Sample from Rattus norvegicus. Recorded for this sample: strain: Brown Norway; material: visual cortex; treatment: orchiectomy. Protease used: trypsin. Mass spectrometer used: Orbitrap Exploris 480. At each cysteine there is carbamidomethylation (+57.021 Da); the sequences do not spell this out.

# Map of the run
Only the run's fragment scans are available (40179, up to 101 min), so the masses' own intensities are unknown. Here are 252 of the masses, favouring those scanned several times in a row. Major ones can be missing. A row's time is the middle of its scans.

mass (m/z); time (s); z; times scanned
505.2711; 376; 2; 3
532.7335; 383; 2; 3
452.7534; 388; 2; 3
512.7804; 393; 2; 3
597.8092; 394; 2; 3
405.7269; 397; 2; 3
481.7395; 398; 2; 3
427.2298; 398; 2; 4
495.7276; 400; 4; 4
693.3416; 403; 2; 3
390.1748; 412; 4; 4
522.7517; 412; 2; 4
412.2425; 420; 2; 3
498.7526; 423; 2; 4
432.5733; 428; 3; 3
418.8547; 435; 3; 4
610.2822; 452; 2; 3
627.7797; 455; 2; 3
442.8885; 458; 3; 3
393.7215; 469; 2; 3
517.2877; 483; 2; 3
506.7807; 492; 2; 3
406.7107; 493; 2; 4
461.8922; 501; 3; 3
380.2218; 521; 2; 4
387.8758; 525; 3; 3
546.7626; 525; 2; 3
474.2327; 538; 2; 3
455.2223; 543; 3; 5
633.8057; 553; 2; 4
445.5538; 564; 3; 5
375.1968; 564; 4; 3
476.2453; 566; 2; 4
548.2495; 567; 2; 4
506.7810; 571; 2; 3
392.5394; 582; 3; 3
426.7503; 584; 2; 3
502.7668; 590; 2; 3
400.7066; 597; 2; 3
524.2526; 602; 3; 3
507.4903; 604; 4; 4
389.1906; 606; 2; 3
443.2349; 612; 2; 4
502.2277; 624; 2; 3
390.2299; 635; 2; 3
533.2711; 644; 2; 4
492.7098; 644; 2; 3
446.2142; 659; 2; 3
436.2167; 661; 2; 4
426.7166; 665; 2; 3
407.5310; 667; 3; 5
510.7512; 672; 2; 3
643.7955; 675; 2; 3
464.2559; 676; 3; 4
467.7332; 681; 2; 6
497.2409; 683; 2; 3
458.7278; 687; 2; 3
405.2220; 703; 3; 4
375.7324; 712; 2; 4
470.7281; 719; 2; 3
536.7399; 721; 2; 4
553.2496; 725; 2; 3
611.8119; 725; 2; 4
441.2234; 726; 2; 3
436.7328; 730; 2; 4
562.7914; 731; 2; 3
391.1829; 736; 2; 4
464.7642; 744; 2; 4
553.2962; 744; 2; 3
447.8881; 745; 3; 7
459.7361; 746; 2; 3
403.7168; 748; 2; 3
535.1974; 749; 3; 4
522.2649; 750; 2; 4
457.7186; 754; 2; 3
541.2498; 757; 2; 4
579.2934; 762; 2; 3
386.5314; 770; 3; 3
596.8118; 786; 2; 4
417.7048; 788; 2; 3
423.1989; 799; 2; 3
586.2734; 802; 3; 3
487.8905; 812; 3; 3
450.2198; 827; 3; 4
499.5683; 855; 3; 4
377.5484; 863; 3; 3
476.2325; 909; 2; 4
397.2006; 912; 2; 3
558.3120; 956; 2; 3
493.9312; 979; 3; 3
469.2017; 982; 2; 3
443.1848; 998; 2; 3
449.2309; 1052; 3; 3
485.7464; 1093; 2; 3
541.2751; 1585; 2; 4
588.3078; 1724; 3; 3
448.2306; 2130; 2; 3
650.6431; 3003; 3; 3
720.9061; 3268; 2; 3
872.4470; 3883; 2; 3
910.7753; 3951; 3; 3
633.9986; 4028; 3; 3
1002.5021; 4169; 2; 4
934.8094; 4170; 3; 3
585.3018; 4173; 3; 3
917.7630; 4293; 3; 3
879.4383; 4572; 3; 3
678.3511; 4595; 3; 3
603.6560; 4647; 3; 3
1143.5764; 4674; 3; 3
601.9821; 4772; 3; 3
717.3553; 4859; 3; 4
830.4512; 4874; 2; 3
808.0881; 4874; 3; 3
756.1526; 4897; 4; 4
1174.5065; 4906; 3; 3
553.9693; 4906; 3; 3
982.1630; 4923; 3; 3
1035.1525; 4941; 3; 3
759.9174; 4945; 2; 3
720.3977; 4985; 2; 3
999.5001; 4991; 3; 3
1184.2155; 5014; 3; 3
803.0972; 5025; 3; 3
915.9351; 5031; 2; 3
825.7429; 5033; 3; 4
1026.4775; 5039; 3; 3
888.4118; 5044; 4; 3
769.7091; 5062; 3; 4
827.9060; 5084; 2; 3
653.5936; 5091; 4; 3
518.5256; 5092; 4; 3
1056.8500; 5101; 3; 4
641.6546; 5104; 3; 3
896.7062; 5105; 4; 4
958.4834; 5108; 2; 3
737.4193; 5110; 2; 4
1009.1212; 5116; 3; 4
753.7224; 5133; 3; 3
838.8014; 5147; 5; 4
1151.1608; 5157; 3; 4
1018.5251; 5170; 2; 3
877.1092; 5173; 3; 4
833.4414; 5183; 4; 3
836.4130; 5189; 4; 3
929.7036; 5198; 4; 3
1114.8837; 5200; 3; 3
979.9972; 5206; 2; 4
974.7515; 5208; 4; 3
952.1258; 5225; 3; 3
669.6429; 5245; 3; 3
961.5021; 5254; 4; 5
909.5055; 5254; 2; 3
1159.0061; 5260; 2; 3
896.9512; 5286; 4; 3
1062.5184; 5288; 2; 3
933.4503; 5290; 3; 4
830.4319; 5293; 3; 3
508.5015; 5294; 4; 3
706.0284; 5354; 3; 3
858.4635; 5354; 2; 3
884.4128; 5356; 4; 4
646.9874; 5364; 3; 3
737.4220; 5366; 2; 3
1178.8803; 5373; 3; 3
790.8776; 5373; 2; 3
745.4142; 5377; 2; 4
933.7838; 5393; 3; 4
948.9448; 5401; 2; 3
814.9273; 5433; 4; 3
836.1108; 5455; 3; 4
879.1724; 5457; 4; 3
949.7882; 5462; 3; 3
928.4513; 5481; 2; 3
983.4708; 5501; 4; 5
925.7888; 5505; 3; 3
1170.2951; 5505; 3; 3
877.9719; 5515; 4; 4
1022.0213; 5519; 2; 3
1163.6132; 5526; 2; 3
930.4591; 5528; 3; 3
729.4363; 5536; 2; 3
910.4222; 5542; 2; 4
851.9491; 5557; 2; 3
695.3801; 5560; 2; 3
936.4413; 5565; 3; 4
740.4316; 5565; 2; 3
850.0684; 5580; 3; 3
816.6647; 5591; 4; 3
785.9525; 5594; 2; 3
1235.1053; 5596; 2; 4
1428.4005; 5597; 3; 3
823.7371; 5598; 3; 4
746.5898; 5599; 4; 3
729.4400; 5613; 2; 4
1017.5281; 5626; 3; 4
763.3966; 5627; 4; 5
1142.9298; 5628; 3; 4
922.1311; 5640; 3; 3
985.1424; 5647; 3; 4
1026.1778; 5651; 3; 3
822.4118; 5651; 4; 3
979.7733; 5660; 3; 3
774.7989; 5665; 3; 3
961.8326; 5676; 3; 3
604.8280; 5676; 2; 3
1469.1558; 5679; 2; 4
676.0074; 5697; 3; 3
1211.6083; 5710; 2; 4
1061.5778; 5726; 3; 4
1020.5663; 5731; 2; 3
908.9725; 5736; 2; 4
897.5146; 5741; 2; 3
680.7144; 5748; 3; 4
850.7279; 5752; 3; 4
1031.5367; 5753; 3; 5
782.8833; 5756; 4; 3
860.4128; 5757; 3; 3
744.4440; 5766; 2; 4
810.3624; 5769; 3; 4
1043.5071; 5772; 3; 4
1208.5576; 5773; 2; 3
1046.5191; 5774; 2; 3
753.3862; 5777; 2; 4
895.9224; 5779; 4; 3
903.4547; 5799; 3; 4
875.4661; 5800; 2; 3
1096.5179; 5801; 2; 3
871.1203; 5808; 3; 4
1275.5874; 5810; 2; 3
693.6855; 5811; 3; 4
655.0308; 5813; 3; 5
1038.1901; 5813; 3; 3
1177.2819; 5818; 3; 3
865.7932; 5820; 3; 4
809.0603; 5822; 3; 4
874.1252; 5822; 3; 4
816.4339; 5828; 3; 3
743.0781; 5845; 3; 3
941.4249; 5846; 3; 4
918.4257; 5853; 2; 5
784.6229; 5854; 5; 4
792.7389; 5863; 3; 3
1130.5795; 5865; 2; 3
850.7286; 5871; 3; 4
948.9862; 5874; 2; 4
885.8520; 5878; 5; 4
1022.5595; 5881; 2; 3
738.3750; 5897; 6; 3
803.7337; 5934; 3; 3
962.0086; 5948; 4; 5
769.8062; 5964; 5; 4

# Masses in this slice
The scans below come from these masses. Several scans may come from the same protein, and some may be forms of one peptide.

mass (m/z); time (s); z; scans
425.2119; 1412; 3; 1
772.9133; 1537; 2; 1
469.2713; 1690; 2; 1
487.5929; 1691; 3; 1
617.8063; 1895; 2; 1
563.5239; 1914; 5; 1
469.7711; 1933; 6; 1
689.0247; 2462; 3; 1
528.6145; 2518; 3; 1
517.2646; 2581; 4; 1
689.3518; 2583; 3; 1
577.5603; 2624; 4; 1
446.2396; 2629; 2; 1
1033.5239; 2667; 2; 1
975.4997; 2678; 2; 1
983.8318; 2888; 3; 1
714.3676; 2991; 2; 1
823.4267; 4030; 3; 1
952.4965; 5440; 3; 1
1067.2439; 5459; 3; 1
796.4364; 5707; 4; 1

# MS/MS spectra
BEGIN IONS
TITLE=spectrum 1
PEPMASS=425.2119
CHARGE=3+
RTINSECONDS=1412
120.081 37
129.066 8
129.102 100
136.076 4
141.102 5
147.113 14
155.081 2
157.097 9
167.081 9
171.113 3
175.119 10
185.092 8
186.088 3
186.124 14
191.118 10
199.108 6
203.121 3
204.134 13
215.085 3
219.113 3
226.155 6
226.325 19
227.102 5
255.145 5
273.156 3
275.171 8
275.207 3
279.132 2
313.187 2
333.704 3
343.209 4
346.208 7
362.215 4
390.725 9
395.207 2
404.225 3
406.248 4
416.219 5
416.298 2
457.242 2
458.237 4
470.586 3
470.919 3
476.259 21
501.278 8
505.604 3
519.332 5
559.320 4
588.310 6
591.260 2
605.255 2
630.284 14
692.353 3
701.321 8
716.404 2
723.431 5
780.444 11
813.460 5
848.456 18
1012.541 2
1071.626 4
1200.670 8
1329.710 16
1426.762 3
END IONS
Fragment assignments: 175.12 (y1), 404.23 (y4), 501.28 (y5), 588.31 (y6), 716.40 (y7), 813.46 (y8)
Candidate: EMEAPKSPGTAR
Estimated probability: 0.90
Other contenders: nothing close
Source protein: Synaptojanin-1 (Synj1, Q62910)

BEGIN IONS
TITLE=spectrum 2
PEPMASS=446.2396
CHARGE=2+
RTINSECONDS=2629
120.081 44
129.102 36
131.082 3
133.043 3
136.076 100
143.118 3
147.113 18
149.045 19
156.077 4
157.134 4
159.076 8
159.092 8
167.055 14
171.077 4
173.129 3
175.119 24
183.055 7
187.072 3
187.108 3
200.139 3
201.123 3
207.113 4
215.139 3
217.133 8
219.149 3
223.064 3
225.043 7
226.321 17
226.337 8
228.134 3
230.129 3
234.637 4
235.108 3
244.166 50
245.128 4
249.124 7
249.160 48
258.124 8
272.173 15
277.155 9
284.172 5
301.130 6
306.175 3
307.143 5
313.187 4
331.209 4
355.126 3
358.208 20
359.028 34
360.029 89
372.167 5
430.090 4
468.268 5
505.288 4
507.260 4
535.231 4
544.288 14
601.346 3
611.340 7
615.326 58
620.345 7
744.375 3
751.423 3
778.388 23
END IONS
Fragment assignments: 129.10 (y1-H2O), 136.08 (Y immonium), 147.11 (y1), 159.09 (W immonium), 207.11 (YA-CO internal), 230.13 (AW-CO internal), 235.11 (YA internal), 244.17 (y2), 249.16 (a2), 258.12 (AW internal), 277.16 (b2), 301.13 (WN internal), 358.21 (y3), 372.17 (AWN internal), 535.23 (YAWN internal), 544.29 (y4), 615.33 (y5), 778.39 (y6)
Candidate: LYAWNPK
Estimated probability: 0.99
Other contenders: nothing close
Source protein: Cytoplasmic aconitate hydratase (Aco1, Q63270)

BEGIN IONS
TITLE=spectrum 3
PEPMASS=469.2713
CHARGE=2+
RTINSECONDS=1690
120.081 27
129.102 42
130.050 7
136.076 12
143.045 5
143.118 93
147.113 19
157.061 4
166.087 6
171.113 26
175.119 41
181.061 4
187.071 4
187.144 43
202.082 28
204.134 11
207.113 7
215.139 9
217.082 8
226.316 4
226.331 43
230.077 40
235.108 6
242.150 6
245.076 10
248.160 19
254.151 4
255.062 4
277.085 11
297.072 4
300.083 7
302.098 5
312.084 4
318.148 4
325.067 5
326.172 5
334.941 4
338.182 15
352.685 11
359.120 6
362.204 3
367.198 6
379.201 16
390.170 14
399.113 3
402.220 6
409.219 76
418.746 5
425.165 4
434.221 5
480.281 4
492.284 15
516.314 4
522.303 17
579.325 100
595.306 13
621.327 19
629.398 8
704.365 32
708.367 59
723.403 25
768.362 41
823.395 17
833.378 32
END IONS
Fragment assignments: 129.10 (y1-H2O), 136.08 (Y immonium), 147.11 (y1), 187.14 (a2), 204.13 (y2), 215.14 (b2), 362.20 (y6(2+)), 367.20 (y3), 418.75 (y7(2+)), 480.28 (y4), 595.31 (y5), 723.40 (y6)
Candidate: TLKDLYGK
Estimated probability: 0.90
Other contenders: nothing close
Source protein: Synaptojanin-1 (Synj1, Q62910)

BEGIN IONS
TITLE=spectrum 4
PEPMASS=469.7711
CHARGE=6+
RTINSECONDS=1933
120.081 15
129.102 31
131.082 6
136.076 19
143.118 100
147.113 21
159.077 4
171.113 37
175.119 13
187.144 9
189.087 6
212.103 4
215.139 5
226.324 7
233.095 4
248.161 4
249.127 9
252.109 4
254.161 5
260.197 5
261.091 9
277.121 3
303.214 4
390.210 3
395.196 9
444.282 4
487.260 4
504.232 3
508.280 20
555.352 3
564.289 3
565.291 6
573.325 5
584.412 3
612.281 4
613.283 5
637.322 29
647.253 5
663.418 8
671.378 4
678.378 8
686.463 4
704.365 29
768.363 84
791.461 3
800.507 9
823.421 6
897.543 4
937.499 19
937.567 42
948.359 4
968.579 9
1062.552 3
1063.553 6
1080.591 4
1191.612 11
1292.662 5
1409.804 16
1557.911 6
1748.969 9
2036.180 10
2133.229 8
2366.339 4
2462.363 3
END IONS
Fragment assignments: 175.12 (y1), 254.16 (b2), 390.21 (y4), 487.26 (y5), 897.54 (b8), 968.58 (b9), 1557.91 (b15), 1748.97 (y17), 2036.18 (b19), 2133.23 (b20), 2366.34 (y23)
Candidate: RPPPPRPVAPPARPAPPQRPPPPSGAR
Estimated probability: 0.90
Other contenders: nothing close
Source protein: Synaptojanin-1 (Synj1, Q62910)

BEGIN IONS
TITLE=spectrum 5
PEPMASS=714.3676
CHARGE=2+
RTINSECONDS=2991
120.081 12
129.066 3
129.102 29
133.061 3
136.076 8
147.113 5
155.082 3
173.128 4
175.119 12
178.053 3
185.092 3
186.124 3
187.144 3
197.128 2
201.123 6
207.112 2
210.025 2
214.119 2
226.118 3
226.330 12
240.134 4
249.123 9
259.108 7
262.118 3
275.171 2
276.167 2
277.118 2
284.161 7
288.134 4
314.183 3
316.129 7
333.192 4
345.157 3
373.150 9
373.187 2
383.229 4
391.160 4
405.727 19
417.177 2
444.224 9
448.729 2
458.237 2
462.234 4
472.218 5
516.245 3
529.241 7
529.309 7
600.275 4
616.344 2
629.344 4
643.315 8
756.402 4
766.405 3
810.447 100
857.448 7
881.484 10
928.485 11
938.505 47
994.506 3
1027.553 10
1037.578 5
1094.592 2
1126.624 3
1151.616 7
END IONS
Fragment assignments: 120.08 (F immonium), 129.07 (GA internal), 155.08 (PG internal), 175.12 (y1), 185.09 (PS internal), 214.12 (GGV internal), 226.12 (GAP internal), 249.12 (a2), 259.11 (b2-H2O), 262.12 (FGG internal), 276.17 (y2), 277.12 (b2), 316.13 (b3-H2O), 373.15 (b4-H2O), 391.16 (b4), 405.73 (y8(2+)), 472.22 (b5-H2O), 529.24 (b6-H2O), 529.31 (y5), 600.28 (b7-H2O), 616.34 (y6), 810.45 (y8), 881.48 (y9), 938.51 (y10), 1037.58 (y11), 1094.59 (y12), 1151.62 (y13)
Candidate: EFGGVGAPPSPGVTR
Estimated probability: 0.99
Other contenders: nothing close
Source protein: Synaptojanin-1 (Synj1, Q62910)
Likely interfering peptide: VTTVVATLGQGPER (2+), giving 201.12 (b2), 458.24 (y4), 643.32 (y6), 756.40 (y7), 857.45 (y8), 928.49 (y9), 1027.55 (y10), 1126.62 (y11)

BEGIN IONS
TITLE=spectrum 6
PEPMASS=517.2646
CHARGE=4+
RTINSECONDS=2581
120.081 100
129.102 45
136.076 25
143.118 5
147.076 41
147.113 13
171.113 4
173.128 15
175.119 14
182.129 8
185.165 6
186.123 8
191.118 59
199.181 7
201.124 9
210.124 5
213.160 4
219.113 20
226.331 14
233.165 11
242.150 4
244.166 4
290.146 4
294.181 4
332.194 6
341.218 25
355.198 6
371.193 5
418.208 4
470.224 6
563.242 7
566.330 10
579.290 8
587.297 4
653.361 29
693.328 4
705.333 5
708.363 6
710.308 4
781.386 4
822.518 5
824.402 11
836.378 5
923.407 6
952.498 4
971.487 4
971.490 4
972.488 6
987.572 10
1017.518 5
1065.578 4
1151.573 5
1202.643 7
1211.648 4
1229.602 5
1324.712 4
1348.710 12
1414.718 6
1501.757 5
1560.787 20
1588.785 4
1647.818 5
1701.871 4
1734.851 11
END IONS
Fragment assignments: 120.08 (F immonium), 147.08 (y1), 173.13 (LS-CO internal), 186.12 (GK internal), 191.12 (a2), 201.12 (LS internal), 219.11 (b2), 332.19 (b3), 1211.65 (y11), 1348.71 (y12), 1560.79 (y14), 1647.82 (y15), 1734.85 (b16)
Candidate: AFLSSPDHLNRPINGN[+0.9840]GKQ
Estimated probability: 0.30
Other contenders: AFLSSPDHLNRPIN[+0.9840]GNGKQ (confidence 0.30)
Localization is not certain.
Source protein: Glutathione S-transferase P (Gstp1, P04906), if the peptide is right

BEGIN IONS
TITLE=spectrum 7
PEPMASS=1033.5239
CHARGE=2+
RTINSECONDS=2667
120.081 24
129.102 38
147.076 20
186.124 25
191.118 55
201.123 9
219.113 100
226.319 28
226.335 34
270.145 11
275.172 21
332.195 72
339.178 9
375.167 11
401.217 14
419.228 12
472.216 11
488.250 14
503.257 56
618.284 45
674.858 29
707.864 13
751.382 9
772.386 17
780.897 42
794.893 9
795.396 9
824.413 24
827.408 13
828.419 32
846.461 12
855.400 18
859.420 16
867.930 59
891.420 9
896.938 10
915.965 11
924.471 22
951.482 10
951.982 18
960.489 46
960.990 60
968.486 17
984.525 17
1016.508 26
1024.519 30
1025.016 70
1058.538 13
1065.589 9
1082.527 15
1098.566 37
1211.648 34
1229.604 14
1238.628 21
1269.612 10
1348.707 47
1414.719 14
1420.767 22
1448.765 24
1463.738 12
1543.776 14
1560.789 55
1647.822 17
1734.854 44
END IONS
Fragment assignments: 120.08 (F immonium), 147.08 (y1), 186.12 (GK internal), 191.12 (a2), 201.12 (LS internal), 219.11 (b2), 275.17 (y2), 332.20 (b3), 401.22 (b4-H2O), 419.23 (b4), 488.25 (b5-H2O), 503.26 (y5), 618.28 (y6), 674.86 (y12(2+)), 772.39 (y14-NH3(2+)), 780.90 (y14(2+)), 824.41 (y15(2+)), 827.41 (a8), 828.42 (y8), 855.40 (b8), 859.42 (b16-NH3(2+)), 867.93 (b16(2+)), 915.97 (y17-NH3(2+)), 924.47 (y17(2+)), 951.48 (b18-H2O(2+)), 951.98 (b18-NH3(2+)), 960.49 (b18(2+)), 960.99 (b18(2+) iso1), 968.49 (b9), 984.53 (y9), 1024.52 (precursor-H2O(2+)), 1025.02 (precursor-NH3(2+)), 1082.53 (b10), 1098.57 (y10), 1211.65 (y11), 1238.63 (b11), 1348.71 (y12), 1420.77 (a13), 1448.77 (b13), 1463.74 (y13), 1560.79 (y14), 1647.82 (y15), 1734.85 (b16)
Candidate: AFLSSPDHLNRPIN[+0.9840]GNGKQ
Estimated probability: 0.90
Other contenders: AFLSSPDHLNRPINGN[+0.9840]GKQ (confidence 0.05)
Localization is not certain.
Source protein: Glutathione S-transferase P (Gstp1, P04906)

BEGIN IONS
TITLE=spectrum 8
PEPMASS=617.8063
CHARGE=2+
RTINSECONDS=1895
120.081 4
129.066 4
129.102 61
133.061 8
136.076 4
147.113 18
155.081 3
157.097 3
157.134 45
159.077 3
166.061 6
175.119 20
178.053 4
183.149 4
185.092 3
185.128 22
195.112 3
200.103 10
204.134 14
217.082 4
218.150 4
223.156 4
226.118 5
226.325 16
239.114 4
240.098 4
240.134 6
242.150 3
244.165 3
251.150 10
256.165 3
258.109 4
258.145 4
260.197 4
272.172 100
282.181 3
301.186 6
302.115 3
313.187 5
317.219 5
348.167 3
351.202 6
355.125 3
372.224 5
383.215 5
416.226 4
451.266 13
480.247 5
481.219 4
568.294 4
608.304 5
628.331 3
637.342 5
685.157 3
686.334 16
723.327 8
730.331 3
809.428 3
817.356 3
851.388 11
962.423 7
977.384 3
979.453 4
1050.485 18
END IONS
Fragment assignments: 120.08 (F immonium), 129.10 (y1-H2O), 147.11 (y1), 157.13 (a2), 185.13 (b2), 204.13 (y2), 256.17 (b3), 313.19 (IAQ internal), 351.20 (y3), 480.25 (y4), 481.22 (y8-H2O(2+)), 608.30 (y5), 723.33 (y6), 851.39 (y7), 962.42 (y8-NH3), 979.45 (y8), 1050.49 (y9)
Candidate: AIAQQDQEFGK
Estimated probability: 0.99
Other contenders: nothing close
Source protein: Tankyrase 1 binding protein 1 (Tnks1bp1, D3ZF26)

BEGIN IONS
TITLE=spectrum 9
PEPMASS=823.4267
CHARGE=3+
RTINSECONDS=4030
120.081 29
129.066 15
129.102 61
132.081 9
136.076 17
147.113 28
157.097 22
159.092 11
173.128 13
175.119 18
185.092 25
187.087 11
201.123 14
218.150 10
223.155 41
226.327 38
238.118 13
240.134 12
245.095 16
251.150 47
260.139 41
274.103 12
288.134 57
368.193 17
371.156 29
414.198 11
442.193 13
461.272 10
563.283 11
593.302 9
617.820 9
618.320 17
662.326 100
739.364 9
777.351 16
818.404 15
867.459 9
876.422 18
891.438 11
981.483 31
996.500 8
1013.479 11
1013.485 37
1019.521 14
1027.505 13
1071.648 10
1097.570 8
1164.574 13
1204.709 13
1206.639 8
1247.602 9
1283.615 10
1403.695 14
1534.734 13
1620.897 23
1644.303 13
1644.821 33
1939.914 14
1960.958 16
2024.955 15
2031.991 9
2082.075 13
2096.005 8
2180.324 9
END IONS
Fragment assignments: 129.10 (y1-H2O), 147.11 (y1), 159.09 (W immonium), 201.12 (y2-NH3), 218.15 (y2), 260.14 (a2), 274.10 (SAD internal), 288.13 (b2), 371.16 (SADP internal), 1071.65 (y11), 1620.90 (y16), 2024.96 (b20), 2082.08 (y21)
Candidate: TWVTSSADPVSEHGVSTSPVLLAK
Estimated probability: 0.90
Other contenders: nothing close
Source protein: Tankyrase 1 binding protein 1 (Tnks1bp1, D3ZF26)

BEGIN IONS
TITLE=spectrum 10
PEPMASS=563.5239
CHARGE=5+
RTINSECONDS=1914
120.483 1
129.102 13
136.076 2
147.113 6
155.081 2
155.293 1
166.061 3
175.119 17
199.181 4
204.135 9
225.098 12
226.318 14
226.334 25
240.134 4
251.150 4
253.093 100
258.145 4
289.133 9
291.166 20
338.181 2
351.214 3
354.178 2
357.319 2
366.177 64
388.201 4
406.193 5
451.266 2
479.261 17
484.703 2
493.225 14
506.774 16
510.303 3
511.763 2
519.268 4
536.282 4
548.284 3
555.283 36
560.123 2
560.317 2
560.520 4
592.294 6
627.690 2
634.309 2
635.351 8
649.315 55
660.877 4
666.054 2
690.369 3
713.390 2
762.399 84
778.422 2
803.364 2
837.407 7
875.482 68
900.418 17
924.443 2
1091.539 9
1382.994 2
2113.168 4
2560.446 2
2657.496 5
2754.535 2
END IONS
Fragment assignments: 175.12 (y1), 351.21 (b3), 560.12 (precursor-NH3(5+)), 778.42 (y8), 2113.17 (y21), 2560.45 (y25), 2657.50 (y26)
Candidate: RPPPPRPVAPPARPAPPQRPPPPSGAR
Estimated probability: 0.60
Other contenders: nothing close
Source protein: Synaptojanin-1 (Synj1, Q62910), if the peptide is right

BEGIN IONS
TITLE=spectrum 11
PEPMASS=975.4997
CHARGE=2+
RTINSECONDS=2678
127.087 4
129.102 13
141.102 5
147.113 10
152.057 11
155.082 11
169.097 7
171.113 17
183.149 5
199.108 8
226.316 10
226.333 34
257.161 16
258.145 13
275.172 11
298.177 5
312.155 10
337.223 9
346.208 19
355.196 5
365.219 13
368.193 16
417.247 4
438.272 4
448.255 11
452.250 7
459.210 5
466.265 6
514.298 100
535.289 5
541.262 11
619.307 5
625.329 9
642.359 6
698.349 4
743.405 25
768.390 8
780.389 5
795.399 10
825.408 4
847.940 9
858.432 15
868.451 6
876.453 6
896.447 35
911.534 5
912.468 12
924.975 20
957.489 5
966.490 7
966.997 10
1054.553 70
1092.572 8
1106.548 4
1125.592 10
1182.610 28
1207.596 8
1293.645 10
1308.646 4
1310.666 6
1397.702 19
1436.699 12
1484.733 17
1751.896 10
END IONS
Fragment assignments: 127.09 (PG-CO internal), 129.10 (y1-H2O), 141.10 (AP-CO internal), 147.11 (y1), 155.08 (PG internal), 169.10 (AP internal), 171.11 (a2), 199.11 (b2), 257.16 (y2-H2O), 258.15 (y2-NH3), 275.17 (y2), 298.18 (PLS internal), 312.16 (PVD internal), 346.21 (y3), 355.20 (GPLS internal), 365.22 (PGPL internal), 368.19 (QPAA internal), 417.25 (y4), 438.27 (a5), 448.26 (b5-H2O), 452.25 (PGPLS internal), 466.27 (b5), 514.30 (y5), 535.29 (b6-H2O), 541.26 (PVDTQ internal), 625.33 (y6-NH3), 642.36 (y6), 743.41 (y7), 768.39 (b8), 825.41 (b9), 847.94 (y17(2+)), 858.43 (y8), 868.45 (a10), 876.45 (y18(2+)), 896.45 (b10), 924.98 (y19(2+)), 966.49 (precursor-H2O(2+)), 967.00 (precursor-H2O(2+) iso1), 1054.55 (y10), 1092.57 (b12), 1125.59 (y11), 1182.61 (y12), 1207.60 (b13), 1293.65 (y13-NH3), 1308.65 (b14), 1310.67 (y13), 1397.70 (y14), 1436.70 (b15), 1484.73 (y15), 1751.90 (y18)
Candidate: TPGPLSSQGAPVDTQPAAQK
Estimated probability: 0.99
Other contenders: nothing close
Source protein: Synaptojanin-1 (Synj1, Q62910)

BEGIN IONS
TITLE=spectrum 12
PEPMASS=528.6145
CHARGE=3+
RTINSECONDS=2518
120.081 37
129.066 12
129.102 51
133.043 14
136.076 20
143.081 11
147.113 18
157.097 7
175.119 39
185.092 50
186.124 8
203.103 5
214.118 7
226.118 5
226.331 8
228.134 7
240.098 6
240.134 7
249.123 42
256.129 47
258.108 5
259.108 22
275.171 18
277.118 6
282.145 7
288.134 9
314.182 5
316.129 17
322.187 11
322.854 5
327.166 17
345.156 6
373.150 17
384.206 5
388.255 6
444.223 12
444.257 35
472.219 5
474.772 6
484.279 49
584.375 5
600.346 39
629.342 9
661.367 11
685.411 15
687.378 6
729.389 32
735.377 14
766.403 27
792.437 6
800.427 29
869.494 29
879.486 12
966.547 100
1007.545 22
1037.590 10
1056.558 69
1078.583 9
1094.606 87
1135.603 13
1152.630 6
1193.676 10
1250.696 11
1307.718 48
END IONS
Compared with scan 5, this peptide measures about 156.10 Da heavier. Recurring here: scan 5's b2 and y1. Moved by the same mass: that scan's y5 to 685.41 (y6 here), y8 to 966.55 (y9 here), y9 to 1037.59 (y10 here), y10 to 1094.61 (y11 here), y11 to 1193.68 (y12 here).
Fragment assignments: 120.08 (F immonium), 175.12 (y1), 214.12 (GGV internal), 226.12 (GAP internal), 228.13 (VGA internal), 249.12 (a2), 259.11 (b2-H2O), 277.12 (b2), 282.15 (PPS internal), 316.13 (b3-H2O), 373.15 (b4-H2O), 472.22 (b5-H2O), 474.77 (y9-H2O(2+)), 685.41 (y6), 869.49 (y8), 966.55 (y9), 1037.59 (y10), 1094.61 (y11), 1193.68 (y12), 1250.70 (y13), 1307.72 (y14)
Candidate: EFGGVGAPPSPGVTRR
Estimated probability: 0.99
Other contenders: nothing close
Source protein: Synaptojanin-1 (Synj1, Q62910)

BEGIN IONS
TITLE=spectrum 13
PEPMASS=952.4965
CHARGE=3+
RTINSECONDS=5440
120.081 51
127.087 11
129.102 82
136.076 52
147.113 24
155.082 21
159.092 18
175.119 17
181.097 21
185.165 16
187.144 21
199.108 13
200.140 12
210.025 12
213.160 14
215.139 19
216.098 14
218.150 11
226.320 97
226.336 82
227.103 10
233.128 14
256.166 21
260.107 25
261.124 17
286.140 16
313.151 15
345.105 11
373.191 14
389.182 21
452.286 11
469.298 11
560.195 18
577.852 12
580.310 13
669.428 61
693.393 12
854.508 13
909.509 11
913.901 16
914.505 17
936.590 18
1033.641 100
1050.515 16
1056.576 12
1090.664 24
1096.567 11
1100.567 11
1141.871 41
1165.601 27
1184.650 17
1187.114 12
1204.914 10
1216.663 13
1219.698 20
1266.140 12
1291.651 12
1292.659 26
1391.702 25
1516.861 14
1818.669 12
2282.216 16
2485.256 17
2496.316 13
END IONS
Fragment assignments: 129.10 (y1-H2O), 147.11 (y1), 200.14 (y2-H2O), 218.15 (y2), 286.14 (SPT internal), 313.15 (SQP internal), 345.11 (b4), 452.29 (PLLQ internal), 560.20 (b6), 580.31 (PQSPAV internal), 669.43 (y6), 936.59 (y9), 1033.64 (y10), 1090.66 (y11), 1219.70 (y12), 1516.86 (y15)
Candidate: DGGDSQPQSPAVLSPTVEGPPGIPLLQAK
Estimated probability: 0.90
Other contenders: nothing close
Source protein: Tankyrase 1 binding protein 1 (Tnks1bp1, D3ZF26)

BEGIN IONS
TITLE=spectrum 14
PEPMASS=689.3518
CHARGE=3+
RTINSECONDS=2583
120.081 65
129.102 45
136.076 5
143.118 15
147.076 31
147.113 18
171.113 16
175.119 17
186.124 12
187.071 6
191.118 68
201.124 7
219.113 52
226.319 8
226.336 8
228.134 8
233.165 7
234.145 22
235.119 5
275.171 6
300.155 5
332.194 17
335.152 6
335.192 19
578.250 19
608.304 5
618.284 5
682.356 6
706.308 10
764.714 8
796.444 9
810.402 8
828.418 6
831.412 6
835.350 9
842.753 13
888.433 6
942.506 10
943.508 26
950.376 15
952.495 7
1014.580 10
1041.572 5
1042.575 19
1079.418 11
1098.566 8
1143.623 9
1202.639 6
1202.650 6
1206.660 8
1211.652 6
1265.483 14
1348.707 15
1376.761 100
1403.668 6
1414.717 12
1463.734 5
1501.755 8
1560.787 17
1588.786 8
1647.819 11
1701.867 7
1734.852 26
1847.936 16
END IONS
The same neutral mass as scan 7, at another charge. A modification may sit on another residue here, which would move the fragments between the two sites. Recurring here: that scan's y6, y8, y10, y11, y12, y13, y14 and y15.
Fragment assignments: 120.08 (F immonium), 147.08 (y1), 191.12 (a2), 219.11 (b2), 275.17 (y2), 332.19 (b3), 618.28 (y6), 828.42 (y8), 1098.57 (y10), 1211.65 (y11), 1348.71 (y12), 1463.73 (y13), 1560.79 (y14), 1647.82 (y15), 1734.85 (b16), 1847.94 (y17)
Candidate: AFLSSPDHLNRPINGN[+0.9840]GKQ
Estimated probability: 0.70
Other contenders: AFLSSPDHLNRPIN[+0.9840]GNGKQ (confidence 0.25)
Localization is not certain.
Source protein: Glutathione S-transferase P (Gstp1, P04906)

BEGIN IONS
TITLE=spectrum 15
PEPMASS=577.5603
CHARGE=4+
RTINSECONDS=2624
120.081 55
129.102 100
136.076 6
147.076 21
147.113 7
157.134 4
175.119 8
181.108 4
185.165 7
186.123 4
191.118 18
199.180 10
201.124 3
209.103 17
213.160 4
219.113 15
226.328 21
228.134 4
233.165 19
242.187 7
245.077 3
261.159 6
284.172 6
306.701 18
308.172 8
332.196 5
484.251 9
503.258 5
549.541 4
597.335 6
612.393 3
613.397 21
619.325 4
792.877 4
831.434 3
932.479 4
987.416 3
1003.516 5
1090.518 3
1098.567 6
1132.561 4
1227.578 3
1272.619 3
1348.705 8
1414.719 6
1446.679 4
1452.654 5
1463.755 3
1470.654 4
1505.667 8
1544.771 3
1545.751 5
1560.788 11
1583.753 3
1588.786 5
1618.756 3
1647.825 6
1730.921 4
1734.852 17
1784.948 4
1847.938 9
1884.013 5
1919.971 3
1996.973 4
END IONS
Relative to scan 7, this peptide measures about 241.18 Da heavier. The peaks in common include scan 7's y1, y5, y10, y12, y14 and y15.
Fragment assignments: 120.08 (F immonium), 147.08 (y1), 242.19 (b2), 332.20 (y3), 484.25 (y9-NH3(2+)), 503.26 (y5), 1098.57 (y10), 1348.71 (y12), 1560.79 (y14), 1647.83 (y15), 1734.85 (y16), 1847.94 (y17)
Candidate: IKAFLSSPDHLNRPIN[+0.9840]GNGKQ
Estimated probability: 0.80
Other contenders: IKAFLSSPDHLN[+0.9840]RPINGNGKQ (confidence 0.10)
Localization is not certain.
Source protein: Glutathione S-transferase P (Gstp1, P04906)

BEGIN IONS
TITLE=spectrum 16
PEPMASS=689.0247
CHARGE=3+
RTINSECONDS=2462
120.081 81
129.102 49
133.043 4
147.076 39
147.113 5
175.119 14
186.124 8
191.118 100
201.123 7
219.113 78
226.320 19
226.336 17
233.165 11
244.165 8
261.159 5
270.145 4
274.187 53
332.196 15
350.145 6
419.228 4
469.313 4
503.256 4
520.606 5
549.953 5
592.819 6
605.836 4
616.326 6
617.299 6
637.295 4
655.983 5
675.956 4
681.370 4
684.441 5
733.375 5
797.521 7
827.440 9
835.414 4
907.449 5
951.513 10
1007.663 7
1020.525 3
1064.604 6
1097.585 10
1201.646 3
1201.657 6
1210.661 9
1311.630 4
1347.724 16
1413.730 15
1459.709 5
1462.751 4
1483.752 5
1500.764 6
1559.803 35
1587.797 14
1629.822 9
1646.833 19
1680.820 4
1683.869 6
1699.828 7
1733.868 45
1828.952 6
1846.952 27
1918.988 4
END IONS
Relative to scan 7, this peptide measures about 0.98 Da lighter. Recurring here: that scan's b2, b3, b4, y1 and y5. Moved by the same mass: scan 7's b16 to 1733.87, y6 to 617.30, y8 to 827.44, y10 to 1097.59, y11 to 1210.66.
Fragment assignments: 120.08 (F immonium), 147.08 (y1), 186.12 (GK internal), 191.12 (a2), 201.12 (LS internal), 219.11 (b2), 233.17 (FL-CO internal), 261.16 (FL internal), 332.20 (b3), 350.15 (PDH internal), 419.23 (b4), 503.26 (y5), 605.84 (y11(2+)), 616.33 (y17(3+)), 617.30 (y6), 733.38 (PDHLNR internal), 827.44 (y8), 1097.59 (y10), 1210.66 (y11), 1347.72 (y12), 1462.75 (y13), 1559.80 (y14), 1629.82 (y15-NH3), 1646.83 (y15), 1733.87 (b16), 1828.95 (y17-H2O), 1846.95 (y17), 1918.99 (b18)
Candidate: AFLSSPDHLNRPINGNGKQ
Estimated probability: 0.99
Other contenders: nothing close
Source protein: Glutathione S-transferase P (Gstp1, P04906)
Likely interfering peptide: IKELTNICSPIISKPKPK (3+), giving 147.11 (y1), 244.17 (y2), 469.31 (y4), 684.44 (y6), 797.52 (y7), 1007.66 (y9)

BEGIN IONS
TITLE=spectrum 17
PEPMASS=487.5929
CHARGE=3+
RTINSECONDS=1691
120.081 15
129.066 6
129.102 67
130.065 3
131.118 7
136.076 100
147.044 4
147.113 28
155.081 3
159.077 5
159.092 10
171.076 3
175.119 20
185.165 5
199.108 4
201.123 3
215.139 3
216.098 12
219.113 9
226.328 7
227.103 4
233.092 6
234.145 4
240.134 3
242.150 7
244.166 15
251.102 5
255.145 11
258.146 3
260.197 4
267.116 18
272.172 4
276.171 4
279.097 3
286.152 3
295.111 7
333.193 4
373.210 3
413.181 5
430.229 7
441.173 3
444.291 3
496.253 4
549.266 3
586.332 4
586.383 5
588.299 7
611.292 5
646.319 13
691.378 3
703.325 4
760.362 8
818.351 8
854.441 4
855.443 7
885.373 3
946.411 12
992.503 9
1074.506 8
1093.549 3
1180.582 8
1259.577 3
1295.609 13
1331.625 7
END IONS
Fragment assignments: 159.08 (b2), 175.12 (y1), 586.33 (y13(2+))
Candidate: TGMGGATGNKGAVAIR
Estimated probability: 0.60
Other contenders: nothing close
Source protein: Synaptojanin-1 (Synj1, Q62910), if the peptide is right
Likely interfering peptide: IQFKQDDGTGPEK (3+), giving 147.11 (y1), 242.15 (b2), 373.21 (y3), 430.23 (y4), 588.30 (y6), 703.33 (y7), 818.35 (y8), 946.41 (y9), 1074.51 (y10)

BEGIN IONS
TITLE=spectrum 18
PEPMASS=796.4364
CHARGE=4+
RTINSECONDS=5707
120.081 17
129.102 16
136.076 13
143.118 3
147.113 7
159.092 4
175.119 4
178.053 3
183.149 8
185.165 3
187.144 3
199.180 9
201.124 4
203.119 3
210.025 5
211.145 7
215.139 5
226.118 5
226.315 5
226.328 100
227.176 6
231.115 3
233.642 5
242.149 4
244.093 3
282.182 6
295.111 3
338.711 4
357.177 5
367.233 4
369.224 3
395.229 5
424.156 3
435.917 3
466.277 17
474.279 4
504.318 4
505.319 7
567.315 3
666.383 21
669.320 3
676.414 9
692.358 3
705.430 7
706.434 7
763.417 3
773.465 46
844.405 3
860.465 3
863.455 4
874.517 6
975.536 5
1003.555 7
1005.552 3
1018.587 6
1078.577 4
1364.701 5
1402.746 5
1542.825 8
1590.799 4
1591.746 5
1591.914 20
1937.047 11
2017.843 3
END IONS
Fragment assignments: 175.12 (y1), 233.64 (y4(2+)), 242.15 (b2), 282.18 (PIA internal), 338.71 (y6(2+)), 357.18 (b3), 369.22 (y3), 395.23 (PPSI internal), 466.28 (y4), 567.32 (b5), 666.38 (b6), 669.32 (PQSNLE internal), 676.41 (y6), 773.47 (y7), 863.46 (y16-NH3(2+)), 874.52 (y8), 1003.56 (y9), 1018.59 (b10), 1542.83 (y14), 1937.05 (y18)
Candidate: LQDPLVPIAAPMPPSIPQSNLETPPLPPPR
Estimated probability: 0.90
Other contenders: nothing close
Source protein: Synaptojanin-1 (Synj1, Q62910)

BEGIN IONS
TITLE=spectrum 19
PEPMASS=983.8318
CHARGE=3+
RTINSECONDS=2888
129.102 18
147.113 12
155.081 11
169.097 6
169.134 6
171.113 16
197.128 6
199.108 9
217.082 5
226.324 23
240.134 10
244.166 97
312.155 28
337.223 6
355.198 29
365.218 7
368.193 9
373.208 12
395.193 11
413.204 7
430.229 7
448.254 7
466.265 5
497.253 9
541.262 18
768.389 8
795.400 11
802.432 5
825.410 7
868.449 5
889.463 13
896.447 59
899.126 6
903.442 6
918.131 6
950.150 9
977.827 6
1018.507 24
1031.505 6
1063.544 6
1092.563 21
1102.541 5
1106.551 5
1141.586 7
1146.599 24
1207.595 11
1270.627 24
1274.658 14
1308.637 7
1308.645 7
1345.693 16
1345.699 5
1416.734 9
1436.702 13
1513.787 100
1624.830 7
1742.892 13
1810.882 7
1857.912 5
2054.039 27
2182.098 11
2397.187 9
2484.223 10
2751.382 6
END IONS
Relative to scan 11, the neutral mass is about 999.49 Da heavier. Shared peaks include that scan's b8, b9, b10, b12, b13, b14, b15 and y1. Shifted by that mass: scan 11's y2 to 1274.66 (y11 here), y3 to 1345.70 (y12 here), y4 to 1416.73 (y13 here), y5 to 1513.79 (y14 here), y7 to 1742.89 (y16 here).
Fragment assignments: 129.10 (y1-H2O), 147.11 (y1), 155.08 (PG internal), 169.10 (AP internal), 169.13 (PV-CO internal), 171.11 (a2), 197.13 (PV internal), 199.11 (b2), 217.08 (DT internal), 240.13 (PAA internal), 244.17 (y2), 312.16 (PVD internal), 355.20 (y3-H2O), 365.22 (PGPL internal), 368.19 (QPAA internal), 373.21 (y3), 413.20 (PVDT internal), 430.23 (SQTI internal), 448.25 (b5-H2O), 466.27 (b5), 541.26 (PVDTQ internal), 768.39 (b8), 802.43 (y7), 825.41 (b9), 868.45 (a10), 889.46 (y8), 896.45 (b10), 950.15 (y28(3+)), 977.83 (precursor-H2O(3+)), 1018.51 (y9), 1092.56 (b12), 1146.60 (y10), 1207.60 (b13), 1274.66 (y11), 1308.65 (b14), 1345.70 (y12), 1416.73 (y13), 1436.70 (b15), 1513.79 (y14), 1624.83 (y15-NH3), 1742.89 (y16), 1857.91 (y17), 2054.04 (y19), 2182.10 (y21), 2397.19 (y23), 2484.22 (y24), 2751.38 (y27)
Candidate: TPGPLSSQGAPVDTQPAAQKESSQTIEPK
Estimated probability: 0.98
Other contenders: nothing close
Source protein: Synaptojanin-1 (Synj1, Q62910)

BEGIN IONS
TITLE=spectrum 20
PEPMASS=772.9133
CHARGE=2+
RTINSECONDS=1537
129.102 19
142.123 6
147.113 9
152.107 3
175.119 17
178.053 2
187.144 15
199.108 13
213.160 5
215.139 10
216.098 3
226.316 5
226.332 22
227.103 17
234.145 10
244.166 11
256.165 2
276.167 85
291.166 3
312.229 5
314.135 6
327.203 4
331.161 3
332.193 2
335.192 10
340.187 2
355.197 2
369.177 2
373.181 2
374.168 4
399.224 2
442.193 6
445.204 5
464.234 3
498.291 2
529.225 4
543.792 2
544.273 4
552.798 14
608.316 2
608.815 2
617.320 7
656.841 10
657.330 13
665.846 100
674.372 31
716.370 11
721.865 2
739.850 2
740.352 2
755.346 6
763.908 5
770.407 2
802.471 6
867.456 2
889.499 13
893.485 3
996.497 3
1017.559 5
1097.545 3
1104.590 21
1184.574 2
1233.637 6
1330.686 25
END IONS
Fragment assignments: 129.10 (y1-H2O), 147.11 (y1), 187.14 (a2), 199.11 (TP internal), 215.14 (b2), 216.10 (SQ internal), 227.10 (PE internal), 234.15 (y2), 314.14 (PES internal), 335.19 (y3), 340.19 (PLE internal), 442.19 (PESQ internal), 464.23 (y4), 529.23 (PESQS internal), 543.79 (y10-H2O(2+)), 552.80 (y10(2+)), 608.32 (y11-H2O(2+)), 608.82 (y11-H2O(2+) iso1), 617.32 (y11(2+)), 656.84 (y12-H2O(2+)), 657.33 (y12-NH3(2+)), 665.85 (y12(2+)), 674.37 (y6), 716.37 (y13(2+)), 763.91 (precursor-H2O(2+)), 802.47 (y7), 889.50 (y8), 1017.56 (y9), 1104.59 (y10), 1233.64 (y11), 1330.69 (y12)
Candidate: LTPESQSKPLETSK
Estimated probability: 0.99
Other contenders: nothing close
Source protein: Synaptojanin-1 (Synj1, Q62910)

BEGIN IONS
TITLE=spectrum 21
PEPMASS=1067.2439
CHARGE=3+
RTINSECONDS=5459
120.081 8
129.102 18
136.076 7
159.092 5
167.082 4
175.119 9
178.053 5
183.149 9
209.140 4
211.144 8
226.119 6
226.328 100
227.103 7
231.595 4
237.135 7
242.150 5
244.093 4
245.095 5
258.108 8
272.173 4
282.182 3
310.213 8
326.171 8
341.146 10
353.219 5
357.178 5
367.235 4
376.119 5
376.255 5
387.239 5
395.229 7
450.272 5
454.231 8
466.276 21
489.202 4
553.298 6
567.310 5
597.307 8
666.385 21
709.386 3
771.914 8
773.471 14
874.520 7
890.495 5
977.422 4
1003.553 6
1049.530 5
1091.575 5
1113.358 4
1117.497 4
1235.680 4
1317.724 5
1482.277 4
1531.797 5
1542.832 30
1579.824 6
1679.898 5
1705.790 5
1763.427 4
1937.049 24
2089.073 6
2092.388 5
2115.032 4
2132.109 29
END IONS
Fragment assignments: 175.12 (y1), 242.15 (b2), 272.17 (y2), 282.18 (PIA internal), 310.21 (PLV internal), 326.17 (DPL internal), 341.15 (QDP internal), 353.22 (PIAA internal), 357.18 (b3), 387.24 (y7(2+)), 395.23 (PPSI internal), 450.27 (PIAAP internal), 454.23 (b4), 466.28 (y4), 567.31 (b5), 597.31 (PIAAPM[+15.9949] internal), 666.39 (b6), 771.91 (y14(2+)), 773.47 (y7), 874.52 (y8), 1003.55 (y9), 1317.72 (y12), 1542.83 (y14), 1937.05 (y18)
Candidate: LQDPLVPIAAPM[+15.9949]PPSIPQSNLETPPLPPPR picked at isotope +1
Estimated probability: 0.85
Other contenders: nothing close
Source protein: Synaptojanin-1 (Synj1, Q62910)

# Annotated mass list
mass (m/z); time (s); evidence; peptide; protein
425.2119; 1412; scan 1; EMEAPKSPGTAR; Synj1
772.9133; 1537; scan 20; LTPESQSKPLETSK; Synj1
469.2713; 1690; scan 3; TLKDLYGK; Synj1
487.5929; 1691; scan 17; TGMGGATGNKGAVAIR (uncertain); Synj1, if the peptide is right
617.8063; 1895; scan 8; AIAQQDQEFGK; Tnks1bp1
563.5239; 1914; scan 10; RPPPPRPVAPPARPAPPQRPPPPSGAR (uncertain); Synj1, if the peptide is right
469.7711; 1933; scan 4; RPPPPRPVAPPARPAPPQRPPPPSGAR; Synj1
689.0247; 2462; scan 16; AFLSSPDHLNRPINGNGKQ; Gstp1
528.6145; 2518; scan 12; EFGGVGAPPSPGVTRR; Synj1
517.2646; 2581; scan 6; AFLSSPDHLNRPINGN[+0.9840]GKQ (only a guess); Gstp1, if the peptide is right
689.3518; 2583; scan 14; AFLSSPDHLNRPINGN[+0.9840]GKQ (site uncertain); Gstp1
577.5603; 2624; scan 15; IKAFLSSPDHLNRPIN[+0.9840]GNGKQ (site uncertain); Gstp1
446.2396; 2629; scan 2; LYAWNPK; Aco1
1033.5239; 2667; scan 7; AFLSSPDHLNRPIN[+0.9840]GNGKQ (site uncertain); Gstp1
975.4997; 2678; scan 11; TPGPLSSQGAPVDTQPAAQK; Synj1
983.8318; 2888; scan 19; TPGPLSSQGAPVDTQPAAQKESSQTIEPK; Synj1
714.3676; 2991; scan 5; EFGGVGAPPSPGVTR; Synj1
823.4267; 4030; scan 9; TWVTSSADPVSEHGVSTSPVLLAK; Tnks1bp1
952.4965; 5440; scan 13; DGGDSQPQSPAVLSPTVEGPPGIPLLQAK; Tnks1bp1
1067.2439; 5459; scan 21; LQDPLVPIAAPM[+15.9949]PPSIPQSNLETPPLPPPR picked at isotope +1; Synj1
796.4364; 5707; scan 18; LQDPLVPIAAPMPPSIPQSNLETPPLPPPR; Synj1

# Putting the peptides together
- Scans 1, 3, 4, 5, 11, 12, 18, 19, 20 and 21: 9 peptides of Synaptojanin-1 (Synj1, Q62910). These scans cover residues 288-295, 1075-1130, 1138-1165, 1216-1229 and 1257-1286 of its 1574 residues. Scans 10 and 17 may belong here too.
- Scans 7, 14, 15 and 16: 2 peptides of Glutathione S-transferase P (Gstp1, P04906). These scans cover residues 190-210 of its 210 residues. Scan 6 may belong here too.
- Scans 8, 9 and 13: 3 peptides of Tankyrase 1 binding protein 1 (Tnks1bp1, D3ZF26). These scans cover residues 264-287, 554-582 and 932-942 of its 1705 residues.